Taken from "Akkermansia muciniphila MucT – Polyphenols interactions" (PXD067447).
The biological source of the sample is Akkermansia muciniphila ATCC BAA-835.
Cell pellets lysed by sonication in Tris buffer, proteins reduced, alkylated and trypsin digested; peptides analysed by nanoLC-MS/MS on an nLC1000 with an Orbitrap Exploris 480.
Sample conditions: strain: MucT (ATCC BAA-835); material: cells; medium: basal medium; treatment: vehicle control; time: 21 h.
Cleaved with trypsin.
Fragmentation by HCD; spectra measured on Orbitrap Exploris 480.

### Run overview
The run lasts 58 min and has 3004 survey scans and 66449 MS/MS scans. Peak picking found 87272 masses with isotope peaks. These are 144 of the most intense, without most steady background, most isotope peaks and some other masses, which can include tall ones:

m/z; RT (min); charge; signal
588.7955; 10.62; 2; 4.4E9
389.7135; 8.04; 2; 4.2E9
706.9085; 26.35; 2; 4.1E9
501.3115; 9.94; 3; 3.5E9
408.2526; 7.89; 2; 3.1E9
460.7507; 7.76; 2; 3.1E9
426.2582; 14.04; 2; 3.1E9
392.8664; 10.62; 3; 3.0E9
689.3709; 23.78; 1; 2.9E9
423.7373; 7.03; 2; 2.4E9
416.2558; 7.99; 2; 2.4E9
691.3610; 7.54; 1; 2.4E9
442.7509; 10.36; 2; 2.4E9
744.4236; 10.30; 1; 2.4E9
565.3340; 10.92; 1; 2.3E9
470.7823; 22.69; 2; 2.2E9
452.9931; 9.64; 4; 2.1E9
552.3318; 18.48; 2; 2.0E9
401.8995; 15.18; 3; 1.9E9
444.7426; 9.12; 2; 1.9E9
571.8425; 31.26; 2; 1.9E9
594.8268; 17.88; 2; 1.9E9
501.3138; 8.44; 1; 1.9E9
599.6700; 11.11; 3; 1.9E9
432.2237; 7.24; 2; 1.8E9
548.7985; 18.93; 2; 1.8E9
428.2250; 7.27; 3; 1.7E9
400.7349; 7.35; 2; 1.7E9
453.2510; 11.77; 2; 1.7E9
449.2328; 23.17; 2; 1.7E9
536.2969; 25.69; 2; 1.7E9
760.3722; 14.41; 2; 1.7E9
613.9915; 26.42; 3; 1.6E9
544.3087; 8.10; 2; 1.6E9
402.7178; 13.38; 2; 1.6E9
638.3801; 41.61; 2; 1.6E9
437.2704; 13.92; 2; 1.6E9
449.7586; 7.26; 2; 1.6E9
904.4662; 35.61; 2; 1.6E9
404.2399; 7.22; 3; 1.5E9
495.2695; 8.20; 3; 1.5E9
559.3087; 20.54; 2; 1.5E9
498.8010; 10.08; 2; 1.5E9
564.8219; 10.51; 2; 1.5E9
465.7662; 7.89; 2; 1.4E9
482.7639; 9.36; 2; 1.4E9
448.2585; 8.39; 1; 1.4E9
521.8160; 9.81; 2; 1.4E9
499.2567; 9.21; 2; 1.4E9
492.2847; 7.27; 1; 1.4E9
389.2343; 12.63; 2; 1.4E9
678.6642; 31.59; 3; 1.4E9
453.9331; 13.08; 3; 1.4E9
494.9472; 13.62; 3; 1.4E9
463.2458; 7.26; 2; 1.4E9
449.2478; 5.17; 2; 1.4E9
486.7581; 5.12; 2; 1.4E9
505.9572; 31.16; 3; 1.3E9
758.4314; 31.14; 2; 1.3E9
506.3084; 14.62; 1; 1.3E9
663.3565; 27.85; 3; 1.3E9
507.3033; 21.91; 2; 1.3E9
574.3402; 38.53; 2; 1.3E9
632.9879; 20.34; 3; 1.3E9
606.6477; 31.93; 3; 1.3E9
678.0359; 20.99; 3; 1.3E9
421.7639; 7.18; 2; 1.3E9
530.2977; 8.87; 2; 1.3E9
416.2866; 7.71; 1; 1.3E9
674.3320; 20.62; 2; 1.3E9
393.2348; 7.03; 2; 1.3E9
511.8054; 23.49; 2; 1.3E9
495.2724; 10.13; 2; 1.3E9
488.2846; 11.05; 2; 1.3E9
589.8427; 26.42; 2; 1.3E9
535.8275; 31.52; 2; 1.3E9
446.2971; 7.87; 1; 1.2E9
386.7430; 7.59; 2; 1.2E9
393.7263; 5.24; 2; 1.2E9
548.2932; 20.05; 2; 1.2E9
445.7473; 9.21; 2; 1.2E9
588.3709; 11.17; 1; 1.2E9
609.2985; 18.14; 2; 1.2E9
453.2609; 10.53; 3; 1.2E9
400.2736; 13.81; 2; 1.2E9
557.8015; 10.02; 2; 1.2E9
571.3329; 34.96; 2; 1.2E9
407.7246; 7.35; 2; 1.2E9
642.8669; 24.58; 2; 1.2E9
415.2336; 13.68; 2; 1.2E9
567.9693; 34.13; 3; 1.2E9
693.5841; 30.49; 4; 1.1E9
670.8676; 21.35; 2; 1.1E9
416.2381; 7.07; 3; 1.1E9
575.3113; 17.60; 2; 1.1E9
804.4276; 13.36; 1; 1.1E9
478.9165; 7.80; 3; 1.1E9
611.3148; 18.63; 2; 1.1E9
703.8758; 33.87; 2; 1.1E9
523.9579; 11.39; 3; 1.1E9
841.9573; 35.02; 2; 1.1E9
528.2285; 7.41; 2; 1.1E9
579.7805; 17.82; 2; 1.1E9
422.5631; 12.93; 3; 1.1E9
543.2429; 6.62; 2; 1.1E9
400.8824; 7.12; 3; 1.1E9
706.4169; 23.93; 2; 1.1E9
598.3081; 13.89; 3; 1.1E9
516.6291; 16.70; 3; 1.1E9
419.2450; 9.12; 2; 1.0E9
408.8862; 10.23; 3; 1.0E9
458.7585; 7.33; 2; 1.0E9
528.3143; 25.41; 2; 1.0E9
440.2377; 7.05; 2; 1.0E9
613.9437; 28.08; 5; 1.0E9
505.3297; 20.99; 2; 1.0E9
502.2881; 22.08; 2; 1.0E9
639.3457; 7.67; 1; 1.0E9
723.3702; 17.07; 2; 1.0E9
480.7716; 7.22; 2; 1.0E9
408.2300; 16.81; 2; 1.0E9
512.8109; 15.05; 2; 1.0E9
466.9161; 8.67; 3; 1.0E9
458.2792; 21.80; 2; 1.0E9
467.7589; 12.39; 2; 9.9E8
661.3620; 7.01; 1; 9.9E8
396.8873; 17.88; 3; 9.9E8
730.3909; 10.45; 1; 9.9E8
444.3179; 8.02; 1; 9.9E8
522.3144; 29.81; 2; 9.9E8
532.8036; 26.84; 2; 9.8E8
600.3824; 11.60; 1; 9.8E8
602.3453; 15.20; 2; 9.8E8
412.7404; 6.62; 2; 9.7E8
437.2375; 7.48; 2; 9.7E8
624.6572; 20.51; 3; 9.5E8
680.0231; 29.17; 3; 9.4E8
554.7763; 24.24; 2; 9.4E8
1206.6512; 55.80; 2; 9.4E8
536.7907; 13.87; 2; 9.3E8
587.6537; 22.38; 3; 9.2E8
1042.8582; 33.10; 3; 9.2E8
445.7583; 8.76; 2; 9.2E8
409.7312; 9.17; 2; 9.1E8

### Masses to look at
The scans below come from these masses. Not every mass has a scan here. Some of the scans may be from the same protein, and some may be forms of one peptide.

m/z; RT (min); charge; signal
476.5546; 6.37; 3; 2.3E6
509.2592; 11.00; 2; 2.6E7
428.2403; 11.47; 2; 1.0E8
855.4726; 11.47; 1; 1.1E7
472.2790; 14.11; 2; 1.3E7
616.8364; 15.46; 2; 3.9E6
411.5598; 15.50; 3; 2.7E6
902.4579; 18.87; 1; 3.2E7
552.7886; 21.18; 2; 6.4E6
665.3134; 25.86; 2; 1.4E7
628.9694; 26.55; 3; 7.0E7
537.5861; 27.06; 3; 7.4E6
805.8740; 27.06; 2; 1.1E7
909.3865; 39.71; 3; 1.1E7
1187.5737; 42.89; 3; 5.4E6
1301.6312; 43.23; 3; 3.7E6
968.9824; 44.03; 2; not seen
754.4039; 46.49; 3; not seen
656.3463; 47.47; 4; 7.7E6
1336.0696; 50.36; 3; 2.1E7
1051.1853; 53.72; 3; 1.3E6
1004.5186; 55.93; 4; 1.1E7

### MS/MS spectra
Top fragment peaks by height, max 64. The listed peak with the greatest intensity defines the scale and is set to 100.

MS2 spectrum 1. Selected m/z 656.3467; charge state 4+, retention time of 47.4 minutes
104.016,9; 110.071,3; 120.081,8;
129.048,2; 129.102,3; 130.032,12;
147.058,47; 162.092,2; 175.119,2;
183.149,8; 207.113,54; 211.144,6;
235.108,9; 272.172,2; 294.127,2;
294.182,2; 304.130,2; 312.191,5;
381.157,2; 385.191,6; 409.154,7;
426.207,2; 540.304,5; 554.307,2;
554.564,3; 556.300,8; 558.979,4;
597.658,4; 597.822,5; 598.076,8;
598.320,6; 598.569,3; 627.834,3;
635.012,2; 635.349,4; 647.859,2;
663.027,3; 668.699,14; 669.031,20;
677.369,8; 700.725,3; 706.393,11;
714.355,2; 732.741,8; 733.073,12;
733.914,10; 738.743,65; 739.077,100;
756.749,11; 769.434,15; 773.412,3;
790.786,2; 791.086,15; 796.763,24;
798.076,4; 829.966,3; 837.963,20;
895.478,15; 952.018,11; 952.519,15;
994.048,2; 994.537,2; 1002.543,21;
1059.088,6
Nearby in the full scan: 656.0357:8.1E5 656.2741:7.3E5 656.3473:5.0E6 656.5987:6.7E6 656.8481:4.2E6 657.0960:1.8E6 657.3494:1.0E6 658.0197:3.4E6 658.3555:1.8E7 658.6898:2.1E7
Suggested sequence: unidentified

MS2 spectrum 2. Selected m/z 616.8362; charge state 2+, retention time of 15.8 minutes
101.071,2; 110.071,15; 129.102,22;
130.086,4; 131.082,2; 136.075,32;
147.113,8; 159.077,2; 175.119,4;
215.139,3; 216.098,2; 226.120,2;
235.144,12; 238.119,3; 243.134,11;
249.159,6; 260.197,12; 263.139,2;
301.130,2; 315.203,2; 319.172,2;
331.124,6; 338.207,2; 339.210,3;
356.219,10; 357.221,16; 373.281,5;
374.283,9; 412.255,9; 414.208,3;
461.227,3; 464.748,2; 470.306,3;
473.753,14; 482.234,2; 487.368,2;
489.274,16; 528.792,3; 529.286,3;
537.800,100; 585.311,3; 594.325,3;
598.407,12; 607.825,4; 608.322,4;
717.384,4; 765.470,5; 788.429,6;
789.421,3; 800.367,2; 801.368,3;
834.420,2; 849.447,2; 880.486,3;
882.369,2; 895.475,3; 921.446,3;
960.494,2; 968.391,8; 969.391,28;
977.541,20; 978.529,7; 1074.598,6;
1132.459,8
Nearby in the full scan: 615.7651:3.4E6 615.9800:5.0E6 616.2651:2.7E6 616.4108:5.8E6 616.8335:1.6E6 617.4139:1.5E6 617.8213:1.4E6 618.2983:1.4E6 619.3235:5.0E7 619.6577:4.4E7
Suggested sequence: GTPPDSYVLRK
Assignment confidence: firm, 99%
From: Uncharacterized protein (Amuc_0826, B2UQC4)
Fragment assignments: 147.113 = y1 +K; 880.486 = y7; 977.541 = y8 +P; 489.274 = y8++; 1074.598 = y9 +P; 537.800 = y9++; 159.077 = b2 +GT; 129.102 = y1-H2O; 130.086 = y1-NH3; 528.792 = y9-H2O++; 529.286 = y9-NH3++; 238.119 = b3-H2O; 131.082 = a2; 607.825 = parent-H2O++; 608.322 = parent-NH3++; 235.144 = internal-YV-CO; 263.139 = internal-YV; 136.075 = Y immonium

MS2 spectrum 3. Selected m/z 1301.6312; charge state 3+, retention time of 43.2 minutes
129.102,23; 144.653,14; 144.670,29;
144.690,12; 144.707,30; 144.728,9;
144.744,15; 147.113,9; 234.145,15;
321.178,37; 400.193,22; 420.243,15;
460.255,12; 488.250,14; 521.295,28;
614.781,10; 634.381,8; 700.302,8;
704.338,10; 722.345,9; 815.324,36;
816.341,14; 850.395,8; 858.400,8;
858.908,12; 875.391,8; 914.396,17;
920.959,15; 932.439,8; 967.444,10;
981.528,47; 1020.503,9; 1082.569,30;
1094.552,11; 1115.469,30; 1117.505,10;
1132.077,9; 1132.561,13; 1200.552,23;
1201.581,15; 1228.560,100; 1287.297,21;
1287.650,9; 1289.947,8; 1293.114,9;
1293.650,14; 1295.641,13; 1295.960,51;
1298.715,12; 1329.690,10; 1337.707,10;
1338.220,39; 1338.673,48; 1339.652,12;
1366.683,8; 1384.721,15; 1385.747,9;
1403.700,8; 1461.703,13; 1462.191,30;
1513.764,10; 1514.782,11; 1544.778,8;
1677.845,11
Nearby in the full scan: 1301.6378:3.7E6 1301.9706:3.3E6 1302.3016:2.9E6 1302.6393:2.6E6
Suggested sequence: RQDNGEDVSNIPFSGVFSIYYESSKTPSYITVSSK at M+1
Assignment confidence: fair, 80%
From: Uncharacterized protein (Amuc_0826, B2UQC4), if the peptide is right
Fragment assignments: 147.113 = y1 +K; 234.145 = y2 +S; 321.178 = y3 +S; 420.243 = y4 +V; 521.295 = y5 +T; 634.381 = y6 +I; 981.528 = y9 +PSY; 1082.569 = y10 +T; 1384.721 = y13 +SSK; 1513.764 = y14 +E; 1020.503 = y18++; 400.193 = b3 +RQD; 700.302 = b6 +NGE; 815.324 = b7 +D; 914.396 = b8 +V; 1115.469 = b10 +SN; 1228.560 = b11 +I; 614.781 = b11++; 858.400 = b16++; 129.102 = y1-H2O; 1200.552 = a11; 1295.641 = parent-NH3+++; 488.250 = internal-PFSGV; 858.908 = b16++ M+1

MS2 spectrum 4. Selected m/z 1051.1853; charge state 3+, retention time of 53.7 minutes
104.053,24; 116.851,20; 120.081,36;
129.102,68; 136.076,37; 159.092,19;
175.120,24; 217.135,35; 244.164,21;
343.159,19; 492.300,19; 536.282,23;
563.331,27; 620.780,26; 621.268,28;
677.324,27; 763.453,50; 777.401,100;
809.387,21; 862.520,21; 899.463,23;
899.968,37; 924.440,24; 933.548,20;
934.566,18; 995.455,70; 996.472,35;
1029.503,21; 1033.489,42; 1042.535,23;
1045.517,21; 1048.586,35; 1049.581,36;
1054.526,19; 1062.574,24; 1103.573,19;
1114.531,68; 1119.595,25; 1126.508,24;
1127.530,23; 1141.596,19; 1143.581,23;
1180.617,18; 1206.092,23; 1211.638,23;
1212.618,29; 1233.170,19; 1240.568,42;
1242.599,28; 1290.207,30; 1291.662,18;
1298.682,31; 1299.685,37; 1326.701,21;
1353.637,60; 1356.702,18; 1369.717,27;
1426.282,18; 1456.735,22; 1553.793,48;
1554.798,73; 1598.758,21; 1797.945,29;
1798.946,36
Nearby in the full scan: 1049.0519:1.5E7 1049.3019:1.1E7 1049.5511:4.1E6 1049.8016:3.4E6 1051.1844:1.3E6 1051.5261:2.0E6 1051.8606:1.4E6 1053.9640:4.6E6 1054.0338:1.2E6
Suggested sequence: GLDHLVCADAMNLPFPSASYDAVTVAFGLR at M+1
Assignment confidence: firm, 99%
From: Demethylmenaquinone methyltransferase (menG, B2ULA5)
Fragment assignments: 175.120 = y1 +R; 492.300 = y4 +FGL; 563.331 = y5 +A; 763.453 = y7 +TV; 862.520 = y8 +V; 933.548 = y9 +A; 1048.586 = y10 +D; 1211.638 = y11 +Y; 1298.682 = y12 +S; 1369.717 = y13 +A; 1456.735 = y14 +S; 1553.793 = y15 +P; 777.401 = y15++; 1797.945 = y17 +PF; 899.463 = y17++; 536.282 = b5; 809.387 = b8 +VCA; 924.440 = b9 +D; 995.455 = b10 +A; 1126.508 = b11 +M; 1240.568 = b12 +N; 620.780 = b12++; 1353.637 = b13 +L; 677.324 = b13++; 104.053 = M immonium; 120.081 = F immonium; 136.076 = Y immonium; 899.968 = y17++ M+1; 1049.581 = y10 M+1; 1299.685 = y12 M+1; 1554.798 = y15 M+1; 1798.946 = y17 M+1

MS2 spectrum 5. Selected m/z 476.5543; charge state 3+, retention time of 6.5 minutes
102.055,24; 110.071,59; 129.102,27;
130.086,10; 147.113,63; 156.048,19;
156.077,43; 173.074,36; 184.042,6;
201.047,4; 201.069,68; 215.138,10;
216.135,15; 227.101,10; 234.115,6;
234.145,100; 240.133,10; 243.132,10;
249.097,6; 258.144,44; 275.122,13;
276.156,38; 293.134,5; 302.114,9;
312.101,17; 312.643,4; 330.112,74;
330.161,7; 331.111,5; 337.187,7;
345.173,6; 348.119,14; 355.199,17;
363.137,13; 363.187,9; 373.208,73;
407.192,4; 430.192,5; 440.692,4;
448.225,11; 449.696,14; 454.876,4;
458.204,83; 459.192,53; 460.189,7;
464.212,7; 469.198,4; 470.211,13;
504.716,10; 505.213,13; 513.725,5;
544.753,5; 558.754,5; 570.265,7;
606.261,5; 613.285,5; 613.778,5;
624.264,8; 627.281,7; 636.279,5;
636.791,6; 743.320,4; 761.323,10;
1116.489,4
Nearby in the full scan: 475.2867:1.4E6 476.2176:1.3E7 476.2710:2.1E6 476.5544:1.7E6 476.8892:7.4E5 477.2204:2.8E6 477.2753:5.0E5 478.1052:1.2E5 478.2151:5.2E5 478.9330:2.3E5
Suggested sequence: unknown

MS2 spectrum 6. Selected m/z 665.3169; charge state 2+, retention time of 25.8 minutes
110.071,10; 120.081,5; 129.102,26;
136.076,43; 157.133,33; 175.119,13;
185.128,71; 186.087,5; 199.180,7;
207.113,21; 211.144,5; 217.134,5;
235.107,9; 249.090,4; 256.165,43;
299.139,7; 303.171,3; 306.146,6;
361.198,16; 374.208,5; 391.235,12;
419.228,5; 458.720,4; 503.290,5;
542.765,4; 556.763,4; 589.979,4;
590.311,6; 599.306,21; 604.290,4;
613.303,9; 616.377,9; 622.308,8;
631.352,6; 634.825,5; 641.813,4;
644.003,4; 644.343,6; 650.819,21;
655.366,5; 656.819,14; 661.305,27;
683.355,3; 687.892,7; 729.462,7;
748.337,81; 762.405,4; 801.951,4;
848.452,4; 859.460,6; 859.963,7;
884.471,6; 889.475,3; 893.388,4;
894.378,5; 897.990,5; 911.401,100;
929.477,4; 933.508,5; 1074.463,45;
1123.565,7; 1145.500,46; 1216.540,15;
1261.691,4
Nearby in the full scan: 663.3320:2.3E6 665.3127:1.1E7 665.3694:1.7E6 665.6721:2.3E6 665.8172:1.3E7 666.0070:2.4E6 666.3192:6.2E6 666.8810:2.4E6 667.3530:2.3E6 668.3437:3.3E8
Suggested sequence: LAAYYSGNEWR
Assignment confidence: firm, 99%
From: Uncharacterized protein (Amuc_0826, B2UQC4)
Fragment assignments: 175.119 = y1 +R; 361.198 = y2 +W; 604.290 = y4 +NE; 661.305 = y5 +G; 748.337 = y6 +S; 911.401 = y7 +Y; 1074.463 = y8 +Y; 1145.500 = y9 +A; 1216.540 = y10 +A; 185.128 = b2 +LA; 256.165 = b3 +A; 419.228 = b4 +Y; 893.388 = y7-H2O; 894.378 = y7-NH3; 157.133 = a2; 391.235 = a4; 207.113 = internal-AY-CO; 235.107 = internal-AY; 306.146 = internal-AAY; 136.076 = Y immonium

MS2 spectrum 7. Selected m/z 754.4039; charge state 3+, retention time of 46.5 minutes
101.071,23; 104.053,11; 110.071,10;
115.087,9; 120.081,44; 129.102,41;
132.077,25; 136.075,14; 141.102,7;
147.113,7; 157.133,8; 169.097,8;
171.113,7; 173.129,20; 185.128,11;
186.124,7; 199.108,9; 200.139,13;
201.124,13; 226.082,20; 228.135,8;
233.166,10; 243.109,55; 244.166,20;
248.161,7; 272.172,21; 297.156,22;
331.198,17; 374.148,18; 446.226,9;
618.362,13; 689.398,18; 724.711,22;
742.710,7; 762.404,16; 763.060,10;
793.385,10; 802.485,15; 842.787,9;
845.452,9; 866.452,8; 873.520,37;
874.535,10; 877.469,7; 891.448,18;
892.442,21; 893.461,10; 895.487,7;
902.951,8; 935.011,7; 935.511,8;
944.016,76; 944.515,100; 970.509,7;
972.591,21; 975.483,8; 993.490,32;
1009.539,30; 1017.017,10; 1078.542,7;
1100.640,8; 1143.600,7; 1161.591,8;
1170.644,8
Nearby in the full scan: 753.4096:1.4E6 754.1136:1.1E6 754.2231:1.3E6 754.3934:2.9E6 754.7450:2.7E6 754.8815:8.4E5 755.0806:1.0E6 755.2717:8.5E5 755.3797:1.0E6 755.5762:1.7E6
Suggested sequence: NQMPTLEYILIRDINDSPK at M+1
Assignment confidence: good, 90%
From: Probable dual-specificity RNA methyltransferase RlmN (rlmN, B2UNF2)
Fragment assignments: 147.113 = y1 +K; 244.166 = y2 +P; 331.198 = y3 +S; 446.226 = y4 +D; 1170.644 = y10; 895.487 = y15++; 944.016 = y16++ +P; 1009.539 = y17++ +M; 243.109 = b2 +NQ; 374.148 = b3 +M; 129.102 = y1-H2O; 935.011 = y16-H2O++; 935.511 = y16-NH3++; 226.082 = b2-NH3; 101.071 = Q immonium; 104.053 = M immonium; 136.075 = Y immonium; 944.515 = y16++ M+1

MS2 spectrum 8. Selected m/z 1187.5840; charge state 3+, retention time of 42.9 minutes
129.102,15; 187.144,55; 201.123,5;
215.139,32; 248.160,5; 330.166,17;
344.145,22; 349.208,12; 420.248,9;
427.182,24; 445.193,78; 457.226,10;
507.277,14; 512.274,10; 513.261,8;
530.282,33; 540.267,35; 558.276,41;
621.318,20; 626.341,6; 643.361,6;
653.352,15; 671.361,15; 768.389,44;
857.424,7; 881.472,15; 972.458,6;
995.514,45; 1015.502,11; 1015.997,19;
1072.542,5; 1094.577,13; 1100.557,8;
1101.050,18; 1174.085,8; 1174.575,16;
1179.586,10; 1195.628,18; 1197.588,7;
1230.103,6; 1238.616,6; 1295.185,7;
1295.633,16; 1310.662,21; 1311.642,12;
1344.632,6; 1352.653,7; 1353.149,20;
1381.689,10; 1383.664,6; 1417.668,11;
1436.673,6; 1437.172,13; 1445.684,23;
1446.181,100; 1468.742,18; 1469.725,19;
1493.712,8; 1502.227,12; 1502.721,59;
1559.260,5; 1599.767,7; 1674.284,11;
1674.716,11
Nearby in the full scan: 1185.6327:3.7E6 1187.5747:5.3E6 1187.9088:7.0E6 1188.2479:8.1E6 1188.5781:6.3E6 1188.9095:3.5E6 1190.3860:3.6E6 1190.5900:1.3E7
Suggested sequence: TLDDILGEDNQFGLKSGSAMSADTVNIFNSATTK
Assignment confidence: good, 90%
From: Uncharacterized protein (Amuc_0826, B2UQC4)
Fragment assignments: 248.160 = y2 +TK; 349.208 = y3 +T; 420.248 = y4 +A; 507.277 = y5 +S; 621.318 = y6 +N; 768.389 = y7 +F; 881.472 = y8 +I; 995.514 = y9 +N; 1094.577 = y10 +V; 1195.628 = y11 +T; 1310.662 = y12 +D; 1381.689 = y13 +A; 1599.767 = y15 +MS; 1015.502 = y20++; 1100.557 = y22++ +GL; 1174.085 = y23++ +F; 1352.653 = y26++ +DNQ; 1445.684 = y28++ +GE; 1502.227 = y29++ +L; 215.139 = b2 +TL; 330.166 = b3 +D; 445.193 = b4 +D; 558.276 = b5 +I; 671.361 = b6 +L; 857.424 = b8 +GE; 972.458 = b9 +D; 129.102 = y1-H2O; 1436.673 = y28-H2O++; 1437.172 = y28-NH3++; 1493.712 = y29-NH3++; 427.182 = b4-H2O; 540.267 = b5-H2O; 653.352 = b6-H2O; 187.144 = a2; 530.282 = a5; 201.123 = internal-TV; 344.145 = internal-LDD; 457.226 = internal-LDDI; 1015.997 = y20++ M+1; 1101.050 = y22++ M+1; 1353.149 = y26++ M+1

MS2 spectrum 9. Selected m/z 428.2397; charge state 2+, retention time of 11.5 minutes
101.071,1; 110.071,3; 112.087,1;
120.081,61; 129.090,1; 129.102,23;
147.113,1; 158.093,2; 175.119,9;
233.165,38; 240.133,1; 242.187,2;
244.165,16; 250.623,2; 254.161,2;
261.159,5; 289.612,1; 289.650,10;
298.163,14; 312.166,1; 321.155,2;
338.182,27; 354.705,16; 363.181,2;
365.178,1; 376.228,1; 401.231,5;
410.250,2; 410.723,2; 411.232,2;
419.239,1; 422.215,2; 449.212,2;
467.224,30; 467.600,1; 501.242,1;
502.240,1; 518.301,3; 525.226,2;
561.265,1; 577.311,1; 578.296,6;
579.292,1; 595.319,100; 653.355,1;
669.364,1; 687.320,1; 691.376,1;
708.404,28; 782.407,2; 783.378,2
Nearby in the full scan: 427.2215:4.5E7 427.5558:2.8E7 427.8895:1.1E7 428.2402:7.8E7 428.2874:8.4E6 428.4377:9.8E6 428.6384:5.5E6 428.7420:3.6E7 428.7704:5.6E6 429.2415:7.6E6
Suggested sequence: FLLGSYR
Assignment confidence: good, 95%
From: Uncharacterized protein (AMLFYP55_01152, A0A6N2UVU5)
Fragment assignments: 175.119 = y1 +R; 338.182 = y2 +Y; 595.319 = y5 +LGS; 298.163 = y5++; 708.404 = y6 +L; 354.705 = y6++; 261.159 = b2 +FL; 518.301 = b5 +LGS; 158.093 = y1-NH3; 321.155 = y2-NH3; 577.311 = y5-H2O; 578.296 = y5-NH3; 289.650 = y5-NH3++; 691.376 = y6-NH3; 233.165 = a2; 419.239 = parent-H2O++; 112.087 = R-NH3 immonium; 120.081 = F immonium

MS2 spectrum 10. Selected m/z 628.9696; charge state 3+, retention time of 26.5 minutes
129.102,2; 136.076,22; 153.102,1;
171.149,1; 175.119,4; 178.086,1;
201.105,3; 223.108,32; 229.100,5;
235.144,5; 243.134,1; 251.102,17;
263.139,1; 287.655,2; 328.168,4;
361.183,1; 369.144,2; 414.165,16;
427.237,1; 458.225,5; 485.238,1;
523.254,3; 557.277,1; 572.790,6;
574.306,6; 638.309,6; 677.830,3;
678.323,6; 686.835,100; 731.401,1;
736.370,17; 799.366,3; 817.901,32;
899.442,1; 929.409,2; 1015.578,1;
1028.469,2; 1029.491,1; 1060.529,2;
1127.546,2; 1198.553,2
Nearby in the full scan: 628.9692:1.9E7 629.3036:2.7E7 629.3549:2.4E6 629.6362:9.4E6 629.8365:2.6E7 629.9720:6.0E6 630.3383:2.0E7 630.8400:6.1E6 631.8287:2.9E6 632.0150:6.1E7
Suggested sequence: SGGGIGLCTLPGLDCEQHK
Assignment confidence: tentative, 55%
From: Cobalt-precorrin-5B C(1)-methyltransferase (cbiD, A0A6N2RZ34), if the peptide is right
Fragment assignments: 929.409 = y8; 899.442 = y18++; 129.102 = y1-H2O; 523.254 = y4-H2O

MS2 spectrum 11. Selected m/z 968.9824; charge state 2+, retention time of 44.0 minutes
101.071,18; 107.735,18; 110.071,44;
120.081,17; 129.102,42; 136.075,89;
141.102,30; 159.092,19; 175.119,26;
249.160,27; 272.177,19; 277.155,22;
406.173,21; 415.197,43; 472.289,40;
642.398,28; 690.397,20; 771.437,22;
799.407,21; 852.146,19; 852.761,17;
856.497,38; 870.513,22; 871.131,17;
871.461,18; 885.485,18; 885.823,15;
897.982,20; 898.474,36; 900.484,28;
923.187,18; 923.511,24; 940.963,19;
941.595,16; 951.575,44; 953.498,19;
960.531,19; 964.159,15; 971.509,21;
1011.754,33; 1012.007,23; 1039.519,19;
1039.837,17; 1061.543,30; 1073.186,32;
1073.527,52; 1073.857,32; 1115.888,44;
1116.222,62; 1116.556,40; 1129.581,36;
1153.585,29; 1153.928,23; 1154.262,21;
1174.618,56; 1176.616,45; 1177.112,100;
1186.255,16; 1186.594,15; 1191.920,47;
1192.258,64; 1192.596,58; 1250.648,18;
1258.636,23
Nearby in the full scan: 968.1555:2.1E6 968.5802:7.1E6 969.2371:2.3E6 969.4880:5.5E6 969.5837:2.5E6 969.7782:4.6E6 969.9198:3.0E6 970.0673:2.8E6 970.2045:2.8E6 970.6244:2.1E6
Suggested sequence: unassigned

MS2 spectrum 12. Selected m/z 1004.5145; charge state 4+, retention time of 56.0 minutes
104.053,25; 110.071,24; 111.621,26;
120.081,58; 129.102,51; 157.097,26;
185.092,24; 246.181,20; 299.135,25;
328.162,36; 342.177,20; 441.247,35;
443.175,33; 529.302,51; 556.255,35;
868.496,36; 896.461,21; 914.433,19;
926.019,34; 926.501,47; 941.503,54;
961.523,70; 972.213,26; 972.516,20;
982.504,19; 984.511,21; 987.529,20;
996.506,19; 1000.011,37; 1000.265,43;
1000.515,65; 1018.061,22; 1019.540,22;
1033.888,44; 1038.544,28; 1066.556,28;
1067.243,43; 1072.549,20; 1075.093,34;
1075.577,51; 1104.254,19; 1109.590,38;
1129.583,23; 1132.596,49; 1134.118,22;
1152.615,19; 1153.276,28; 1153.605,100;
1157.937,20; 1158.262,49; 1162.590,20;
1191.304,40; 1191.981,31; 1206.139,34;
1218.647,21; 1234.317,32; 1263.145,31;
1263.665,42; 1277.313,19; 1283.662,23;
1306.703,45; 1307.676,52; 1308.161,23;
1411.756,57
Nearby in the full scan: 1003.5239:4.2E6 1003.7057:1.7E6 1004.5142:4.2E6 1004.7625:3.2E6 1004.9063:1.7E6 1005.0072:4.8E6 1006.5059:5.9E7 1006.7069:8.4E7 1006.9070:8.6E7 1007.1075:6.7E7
Suggested sequence: VNNIVFMGMGEPLSNFDNLADALEIITSHRGLEIGAR at M+1
Assignment confidence: good, 90%
From: Probable dual-specificity RNA methyltransferase RlmN (rlmN, B2UNF2)
Fragment assignments: 868.496 = y16++; 926.019 = y17++ +D; 961.523 = y18++ +A; 1018.061 = y19++ +L; 1075.093 = y20++ +N; 1132.596 = y21++ +D; 1206.139 = y22++ +F; 1263.145 = y23++ +N; 1411.756 = y26++ +PLS; 941.503 = y26+++; 984.511 = y27+++ +E; 328.162 = b3 +VNN; 441.247 = b4 +I; 1066.556 = y20-NH3++; 1000.011 = parent-NH3++++; 342.177 = internal-NNI; 104.053 = M immonium; 110.071 = H immonium; 120.081 = F immonium; 1000.265 = parent-NH3++++ M+1; 1000.515 = parent-NH3++++ M+2

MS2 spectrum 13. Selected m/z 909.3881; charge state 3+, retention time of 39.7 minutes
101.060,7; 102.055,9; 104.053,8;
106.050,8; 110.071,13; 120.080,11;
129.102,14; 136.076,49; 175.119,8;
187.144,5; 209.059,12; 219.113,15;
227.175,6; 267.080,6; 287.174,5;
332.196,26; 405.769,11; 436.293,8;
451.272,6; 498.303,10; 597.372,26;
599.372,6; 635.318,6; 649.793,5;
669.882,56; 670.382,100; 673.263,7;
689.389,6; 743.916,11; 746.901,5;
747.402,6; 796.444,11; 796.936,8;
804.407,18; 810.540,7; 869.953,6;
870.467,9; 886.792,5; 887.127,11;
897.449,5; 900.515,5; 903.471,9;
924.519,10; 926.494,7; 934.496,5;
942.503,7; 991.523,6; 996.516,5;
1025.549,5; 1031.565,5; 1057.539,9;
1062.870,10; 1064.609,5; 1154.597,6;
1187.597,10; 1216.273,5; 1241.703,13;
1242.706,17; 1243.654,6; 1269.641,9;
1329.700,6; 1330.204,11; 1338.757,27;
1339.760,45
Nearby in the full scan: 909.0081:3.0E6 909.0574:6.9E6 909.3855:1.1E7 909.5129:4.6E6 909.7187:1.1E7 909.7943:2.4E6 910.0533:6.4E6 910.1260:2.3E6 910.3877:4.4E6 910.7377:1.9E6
Suggested sequence: IRLDVPTETEDMMNATDYEEYCS at M+1
Assignment confidence: good, 85%
From: Glycine cleavage system H protein (gcvH, B2UNH3)
Fragment assignments: 106.050 = y1 +S; 209.059 = y2 +C; 498.303 = b4; 597.372 = b5 +V; 924.519 = b8 +PTE; 1025.549 = b9 +T; 1154.597 = b10 +E; 1269.641 = b11 +D; 635.318 = b11++; 102.055 = E immonium; 104.053 = M immonium; 136.076 = Y immonium

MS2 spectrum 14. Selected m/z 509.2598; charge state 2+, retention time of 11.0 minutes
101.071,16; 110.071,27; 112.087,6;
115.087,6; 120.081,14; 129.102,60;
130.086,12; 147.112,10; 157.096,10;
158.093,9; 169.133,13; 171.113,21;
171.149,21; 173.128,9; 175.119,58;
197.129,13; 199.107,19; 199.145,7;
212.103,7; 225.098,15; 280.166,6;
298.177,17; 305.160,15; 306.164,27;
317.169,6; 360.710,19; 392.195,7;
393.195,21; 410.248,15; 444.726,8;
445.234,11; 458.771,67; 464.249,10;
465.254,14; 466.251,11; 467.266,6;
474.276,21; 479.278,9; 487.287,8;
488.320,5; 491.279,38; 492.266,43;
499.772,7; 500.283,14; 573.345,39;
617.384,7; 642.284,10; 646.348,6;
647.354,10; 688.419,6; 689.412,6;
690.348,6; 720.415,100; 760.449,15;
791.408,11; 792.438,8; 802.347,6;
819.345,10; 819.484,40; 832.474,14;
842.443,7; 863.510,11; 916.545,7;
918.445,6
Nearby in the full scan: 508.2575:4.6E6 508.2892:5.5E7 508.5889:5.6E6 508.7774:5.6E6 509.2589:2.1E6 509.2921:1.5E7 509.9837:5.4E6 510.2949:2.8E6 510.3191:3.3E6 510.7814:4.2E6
Suggested sequence: VVNNNGSWK
Assignment confidence: good, 90%
From: Uncharacterized protein (Amuc_0826, B2UQC4)
Fragment assignments: 147.112 = y1 +K; 918.445 = y8; 199.145 = b2 +VV; 129.102 = y1-H2O; 130.086 = y1-NH3; 802.347 = y7-NH3; 171.149 = a2

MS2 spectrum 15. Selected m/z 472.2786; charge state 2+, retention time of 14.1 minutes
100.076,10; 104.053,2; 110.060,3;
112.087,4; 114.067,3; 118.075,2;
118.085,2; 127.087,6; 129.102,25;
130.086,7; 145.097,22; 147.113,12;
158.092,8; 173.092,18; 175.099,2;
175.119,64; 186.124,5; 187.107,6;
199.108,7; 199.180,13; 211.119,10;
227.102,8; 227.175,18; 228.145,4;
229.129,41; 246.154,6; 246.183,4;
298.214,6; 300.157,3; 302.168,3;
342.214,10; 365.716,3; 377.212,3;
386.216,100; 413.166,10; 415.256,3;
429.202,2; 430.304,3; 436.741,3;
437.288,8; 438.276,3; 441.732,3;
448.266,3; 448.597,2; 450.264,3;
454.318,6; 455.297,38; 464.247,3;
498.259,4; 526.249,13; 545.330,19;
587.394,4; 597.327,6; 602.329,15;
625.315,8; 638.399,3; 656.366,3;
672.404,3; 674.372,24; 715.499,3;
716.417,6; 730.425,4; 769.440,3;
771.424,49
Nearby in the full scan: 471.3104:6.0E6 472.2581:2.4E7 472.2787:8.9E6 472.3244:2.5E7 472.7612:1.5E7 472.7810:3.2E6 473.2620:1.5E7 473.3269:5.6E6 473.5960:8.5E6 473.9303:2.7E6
Suggested sequence: ARIPVTMR
Assignment confidence: good, 90%
From: Probable dual-specificity RNA methyltransferase RlmN (rlmN, B2UNF2)
Fragment assignments: 175.119 = y1 +R; 302.168 = y5++; 716.417 = y6 +I; 228.145 = b2 +AR; 638.399 = b6; 769.440 = b7 +M; 158.092 = y1-NH3; 211.119 = b2-NH3; 104.053 = M immonium; 112.087 = R-NH3 immonium

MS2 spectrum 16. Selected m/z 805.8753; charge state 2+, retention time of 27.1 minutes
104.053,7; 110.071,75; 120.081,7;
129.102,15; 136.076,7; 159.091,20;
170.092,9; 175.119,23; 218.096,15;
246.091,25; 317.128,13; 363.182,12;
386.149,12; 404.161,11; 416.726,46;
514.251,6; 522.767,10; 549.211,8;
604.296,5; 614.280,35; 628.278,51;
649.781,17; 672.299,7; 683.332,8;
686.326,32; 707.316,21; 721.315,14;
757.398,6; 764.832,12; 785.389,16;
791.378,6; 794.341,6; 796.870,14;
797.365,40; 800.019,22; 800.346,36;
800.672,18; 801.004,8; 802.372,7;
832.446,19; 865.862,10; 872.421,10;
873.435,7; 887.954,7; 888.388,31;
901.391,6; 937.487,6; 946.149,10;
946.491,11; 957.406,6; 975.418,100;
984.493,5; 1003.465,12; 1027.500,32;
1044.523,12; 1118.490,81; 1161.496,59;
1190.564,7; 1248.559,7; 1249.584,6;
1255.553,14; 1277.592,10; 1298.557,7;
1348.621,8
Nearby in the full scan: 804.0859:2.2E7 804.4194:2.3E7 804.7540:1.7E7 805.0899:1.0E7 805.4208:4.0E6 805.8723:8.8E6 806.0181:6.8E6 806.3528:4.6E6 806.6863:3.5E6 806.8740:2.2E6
Suggested sequence: NMASYPDALREMGR
Assignment confidence: firm, 99%
From: Demethylmenaquinone methyltransferase (menG, B2ULA5)
Fragment assignments: 175.119 = y1 +R; 363.182 = y3 +MG; 832.446 = y7; 416.726 = y7++; 1044.523 = y9 +PD; 522.767 = y9++; 604.296 = y10++ +Y; 683.332 = y12++ +AS; 246.091 = b2 +NM; 317.128 = b3 +A; 404.161 = b4 +S; 1248.559 = b11; 1027.500 = y9-NH3; 514.251 = y9-NH3++; 1190.564 = y10-NH3; 1277.592 = y11-NH3; 1348.621 = y12-NH3; 386.149 = b4-H2O; 549.211 = b5-H2O; 218.096 = a2; 796.870 = parent-H2O++; 797.365 = parent-NH3++; 104.053 = M immonium; 136.076 = Y immonium

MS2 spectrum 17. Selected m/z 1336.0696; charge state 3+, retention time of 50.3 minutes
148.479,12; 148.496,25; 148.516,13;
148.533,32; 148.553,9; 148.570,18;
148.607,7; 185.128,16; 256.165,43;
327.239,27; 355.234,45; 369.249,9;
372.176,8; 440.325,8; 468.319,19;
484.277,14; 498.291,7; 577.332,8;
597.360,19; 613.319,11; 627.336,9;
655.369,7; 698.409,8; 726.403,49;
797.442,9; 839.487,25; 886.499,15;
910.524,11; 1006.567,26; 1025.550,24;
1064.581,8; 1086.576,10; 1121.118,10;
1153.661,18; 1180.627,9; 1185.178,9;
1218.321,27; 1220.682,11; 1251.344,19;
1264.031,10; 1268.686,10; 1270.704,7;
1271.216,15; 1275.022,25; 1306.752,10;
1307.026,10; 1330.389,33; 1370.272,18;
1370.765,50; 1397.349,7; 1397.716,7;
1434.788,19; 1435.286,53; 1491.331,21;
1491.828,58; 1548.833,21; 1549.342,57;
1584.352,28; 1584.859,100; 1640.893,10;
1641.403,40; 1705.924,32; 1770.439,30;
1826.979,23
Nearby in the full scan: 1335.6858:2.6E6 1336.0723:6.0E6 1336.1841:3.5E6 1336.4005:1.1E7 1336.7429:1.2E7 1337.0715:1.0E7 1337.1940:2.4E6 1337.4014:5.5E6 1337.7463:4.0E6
Suggested sequence: unknown

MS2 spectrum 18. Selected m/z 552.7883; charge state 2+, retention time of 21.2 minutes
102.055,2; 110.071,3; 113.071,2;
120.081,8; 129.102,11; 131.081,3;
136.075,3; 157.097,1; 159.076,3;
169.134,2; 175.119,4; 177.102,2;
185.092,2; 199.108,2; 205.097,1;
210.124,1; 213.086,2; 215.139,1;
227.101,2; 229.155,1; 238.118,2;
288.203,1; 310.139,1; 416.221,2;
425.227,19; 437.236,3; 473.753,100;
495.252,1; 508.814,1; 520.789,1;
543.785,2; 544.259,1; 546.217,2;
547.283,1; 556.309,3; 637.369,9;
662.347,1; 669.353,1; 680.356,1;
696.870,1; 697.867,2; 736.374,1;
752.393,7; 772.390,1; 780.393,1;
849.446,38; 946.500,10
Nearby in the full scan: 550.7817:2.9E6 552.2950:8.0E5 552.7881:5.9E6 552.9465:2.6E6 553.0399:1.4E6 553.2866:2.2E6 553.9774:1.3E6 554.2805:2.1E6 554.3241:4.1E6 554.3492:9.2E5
Against scan 2, the neutral mass is about 128.10 Da lighter. Recurring here: scan 2's b2. Shifted by that mass, divided by the ion's charge: that scan's y7 to 752.393 (y6 here), y8 to 849.446 (y7 here), y8++ to 425.227 (y7++ here), y9 to 946.500 (y8 here), y9++ to 473.753 (y8++ here).
Suggested sequence: GTPPDSYVLR
Assignment confidence: firm, 99%
From: Uncharacterized protein (Amuc_0826, B2UQC4)
Fragment assignments: 175.119 = y1 +R; 288.203 = y2 +L; 637.369 = y5 +SYV; 752.393 = y6 +D; 849.446 = y7 +P; 425.227 = y7++; 946.500 = y8 +P; 473.753 = y8++; 159.076 = b2 +GT; 416.221 = y7-H2O++; 238.118 = b3-H2O; 131.081 = a2; 543.785 = parent-H2O++; 185.092 = internal-PD-CO; 199.108 = internal-TP; 213.086 = internal-PD; 310.139 = internal-PPD; 136.075 = Y immonium

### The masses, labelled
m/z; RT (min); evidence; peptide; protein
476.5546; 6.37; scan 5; unassigned; -
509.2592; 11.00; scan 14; VVNNNGSWK; Uncharacterized protein (B2UQC4)
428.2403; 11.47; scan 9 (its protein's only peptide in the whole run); FLLGSYR; Uncharacterized protein (A0A6N2UVU5) (rests on one peptide)
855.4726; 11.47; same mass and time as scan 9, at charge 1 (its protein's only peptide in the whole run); FLLGSYR; Uncharacterized protein (A0A6N2UVU5) (rests on one peptide)
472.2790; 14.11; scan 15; ARIPVTMR; rlmN
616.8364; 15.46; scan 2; GTPPDSYVLRK; Uncharacterized protein (B2UQC4)
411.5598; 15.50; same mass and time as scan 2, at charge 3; GTPPDSYVLRK; Uncharacterized protein (B2UQC4)
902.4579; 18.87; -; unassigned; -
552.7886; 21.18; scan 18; GTPPDSYVLR; Uncharacterized protein (B2UQC4)
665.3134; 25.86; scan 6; LAAYYSGNEWR; Uncharacterized protein (B2UQC4)
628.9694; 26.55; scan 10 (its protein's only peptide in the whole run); SGGGIGLCTLPGLDCEQHK (uncertain); cbiD, if the peptide is right (rests on one peptide)
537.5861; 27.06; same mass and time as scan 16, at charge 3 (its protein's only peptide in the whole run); NMASYPDALREMGR; menG (rests on one peptide)
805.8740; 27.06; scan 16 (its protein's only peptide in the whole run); NMASYPDALREMGR; menG (rests on one peptide)
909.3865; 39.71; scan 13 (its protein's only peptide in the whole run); IRLDVPTETEDMMNATDYEEYCS at M+1; gcvH (rests on one peptide)
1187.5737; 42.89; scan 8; TLDDILGEDNQFGLKSGSAMSADTVNIFNSATTK; Uncharacterized protein (B2UQC4)
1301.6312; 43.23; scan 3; RQDNGEDVSNIPFSGVFSIYYESSKTPSYITVSSK at M+1 (uncertain); Uncharacterized protein (B2UQC4), if the peptide is right
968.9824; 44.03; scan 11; unassigned; -
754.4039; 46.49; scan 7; NQMPTLEYILIRDINDSPK at M+1; rlmN
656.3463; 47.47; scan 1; unassigned; -
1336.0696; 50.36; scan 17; unassigned; -
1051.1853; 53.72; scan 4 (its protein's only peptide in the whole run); GLDHLVCADAMNLPFPSASYDAVTVAFGLR at M+1; menG (rests on one peptide)
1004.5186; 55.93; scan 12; VNNIVFMGMGEPLSNFDNLADALEIITSHRGLEIGAR at M+1; rlmN

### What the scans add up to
- Scans 2, 6, 8, 14 and 18: 5 peptides of Uncharacterized protein (Amuc_0826, B2UQC4). These scans cover residues 142-152, 155-199 and 288-296 of its 336 residues. Scan 3 may belong here too.
- Scans 4 and 16: 2 peptides of Demethylmenaquinone methyltransferase (menG, B2ULA5). These scans cover residues 89-132 of its 223 residues.
- Scans 7, 12 and 15: 3 peptides of Probable dual-specificity RNA methyltransferase RlmN (rlmN, B2UNF2). These scans cover residues 159-195, 259-277 and 324-331 of its 359 residues.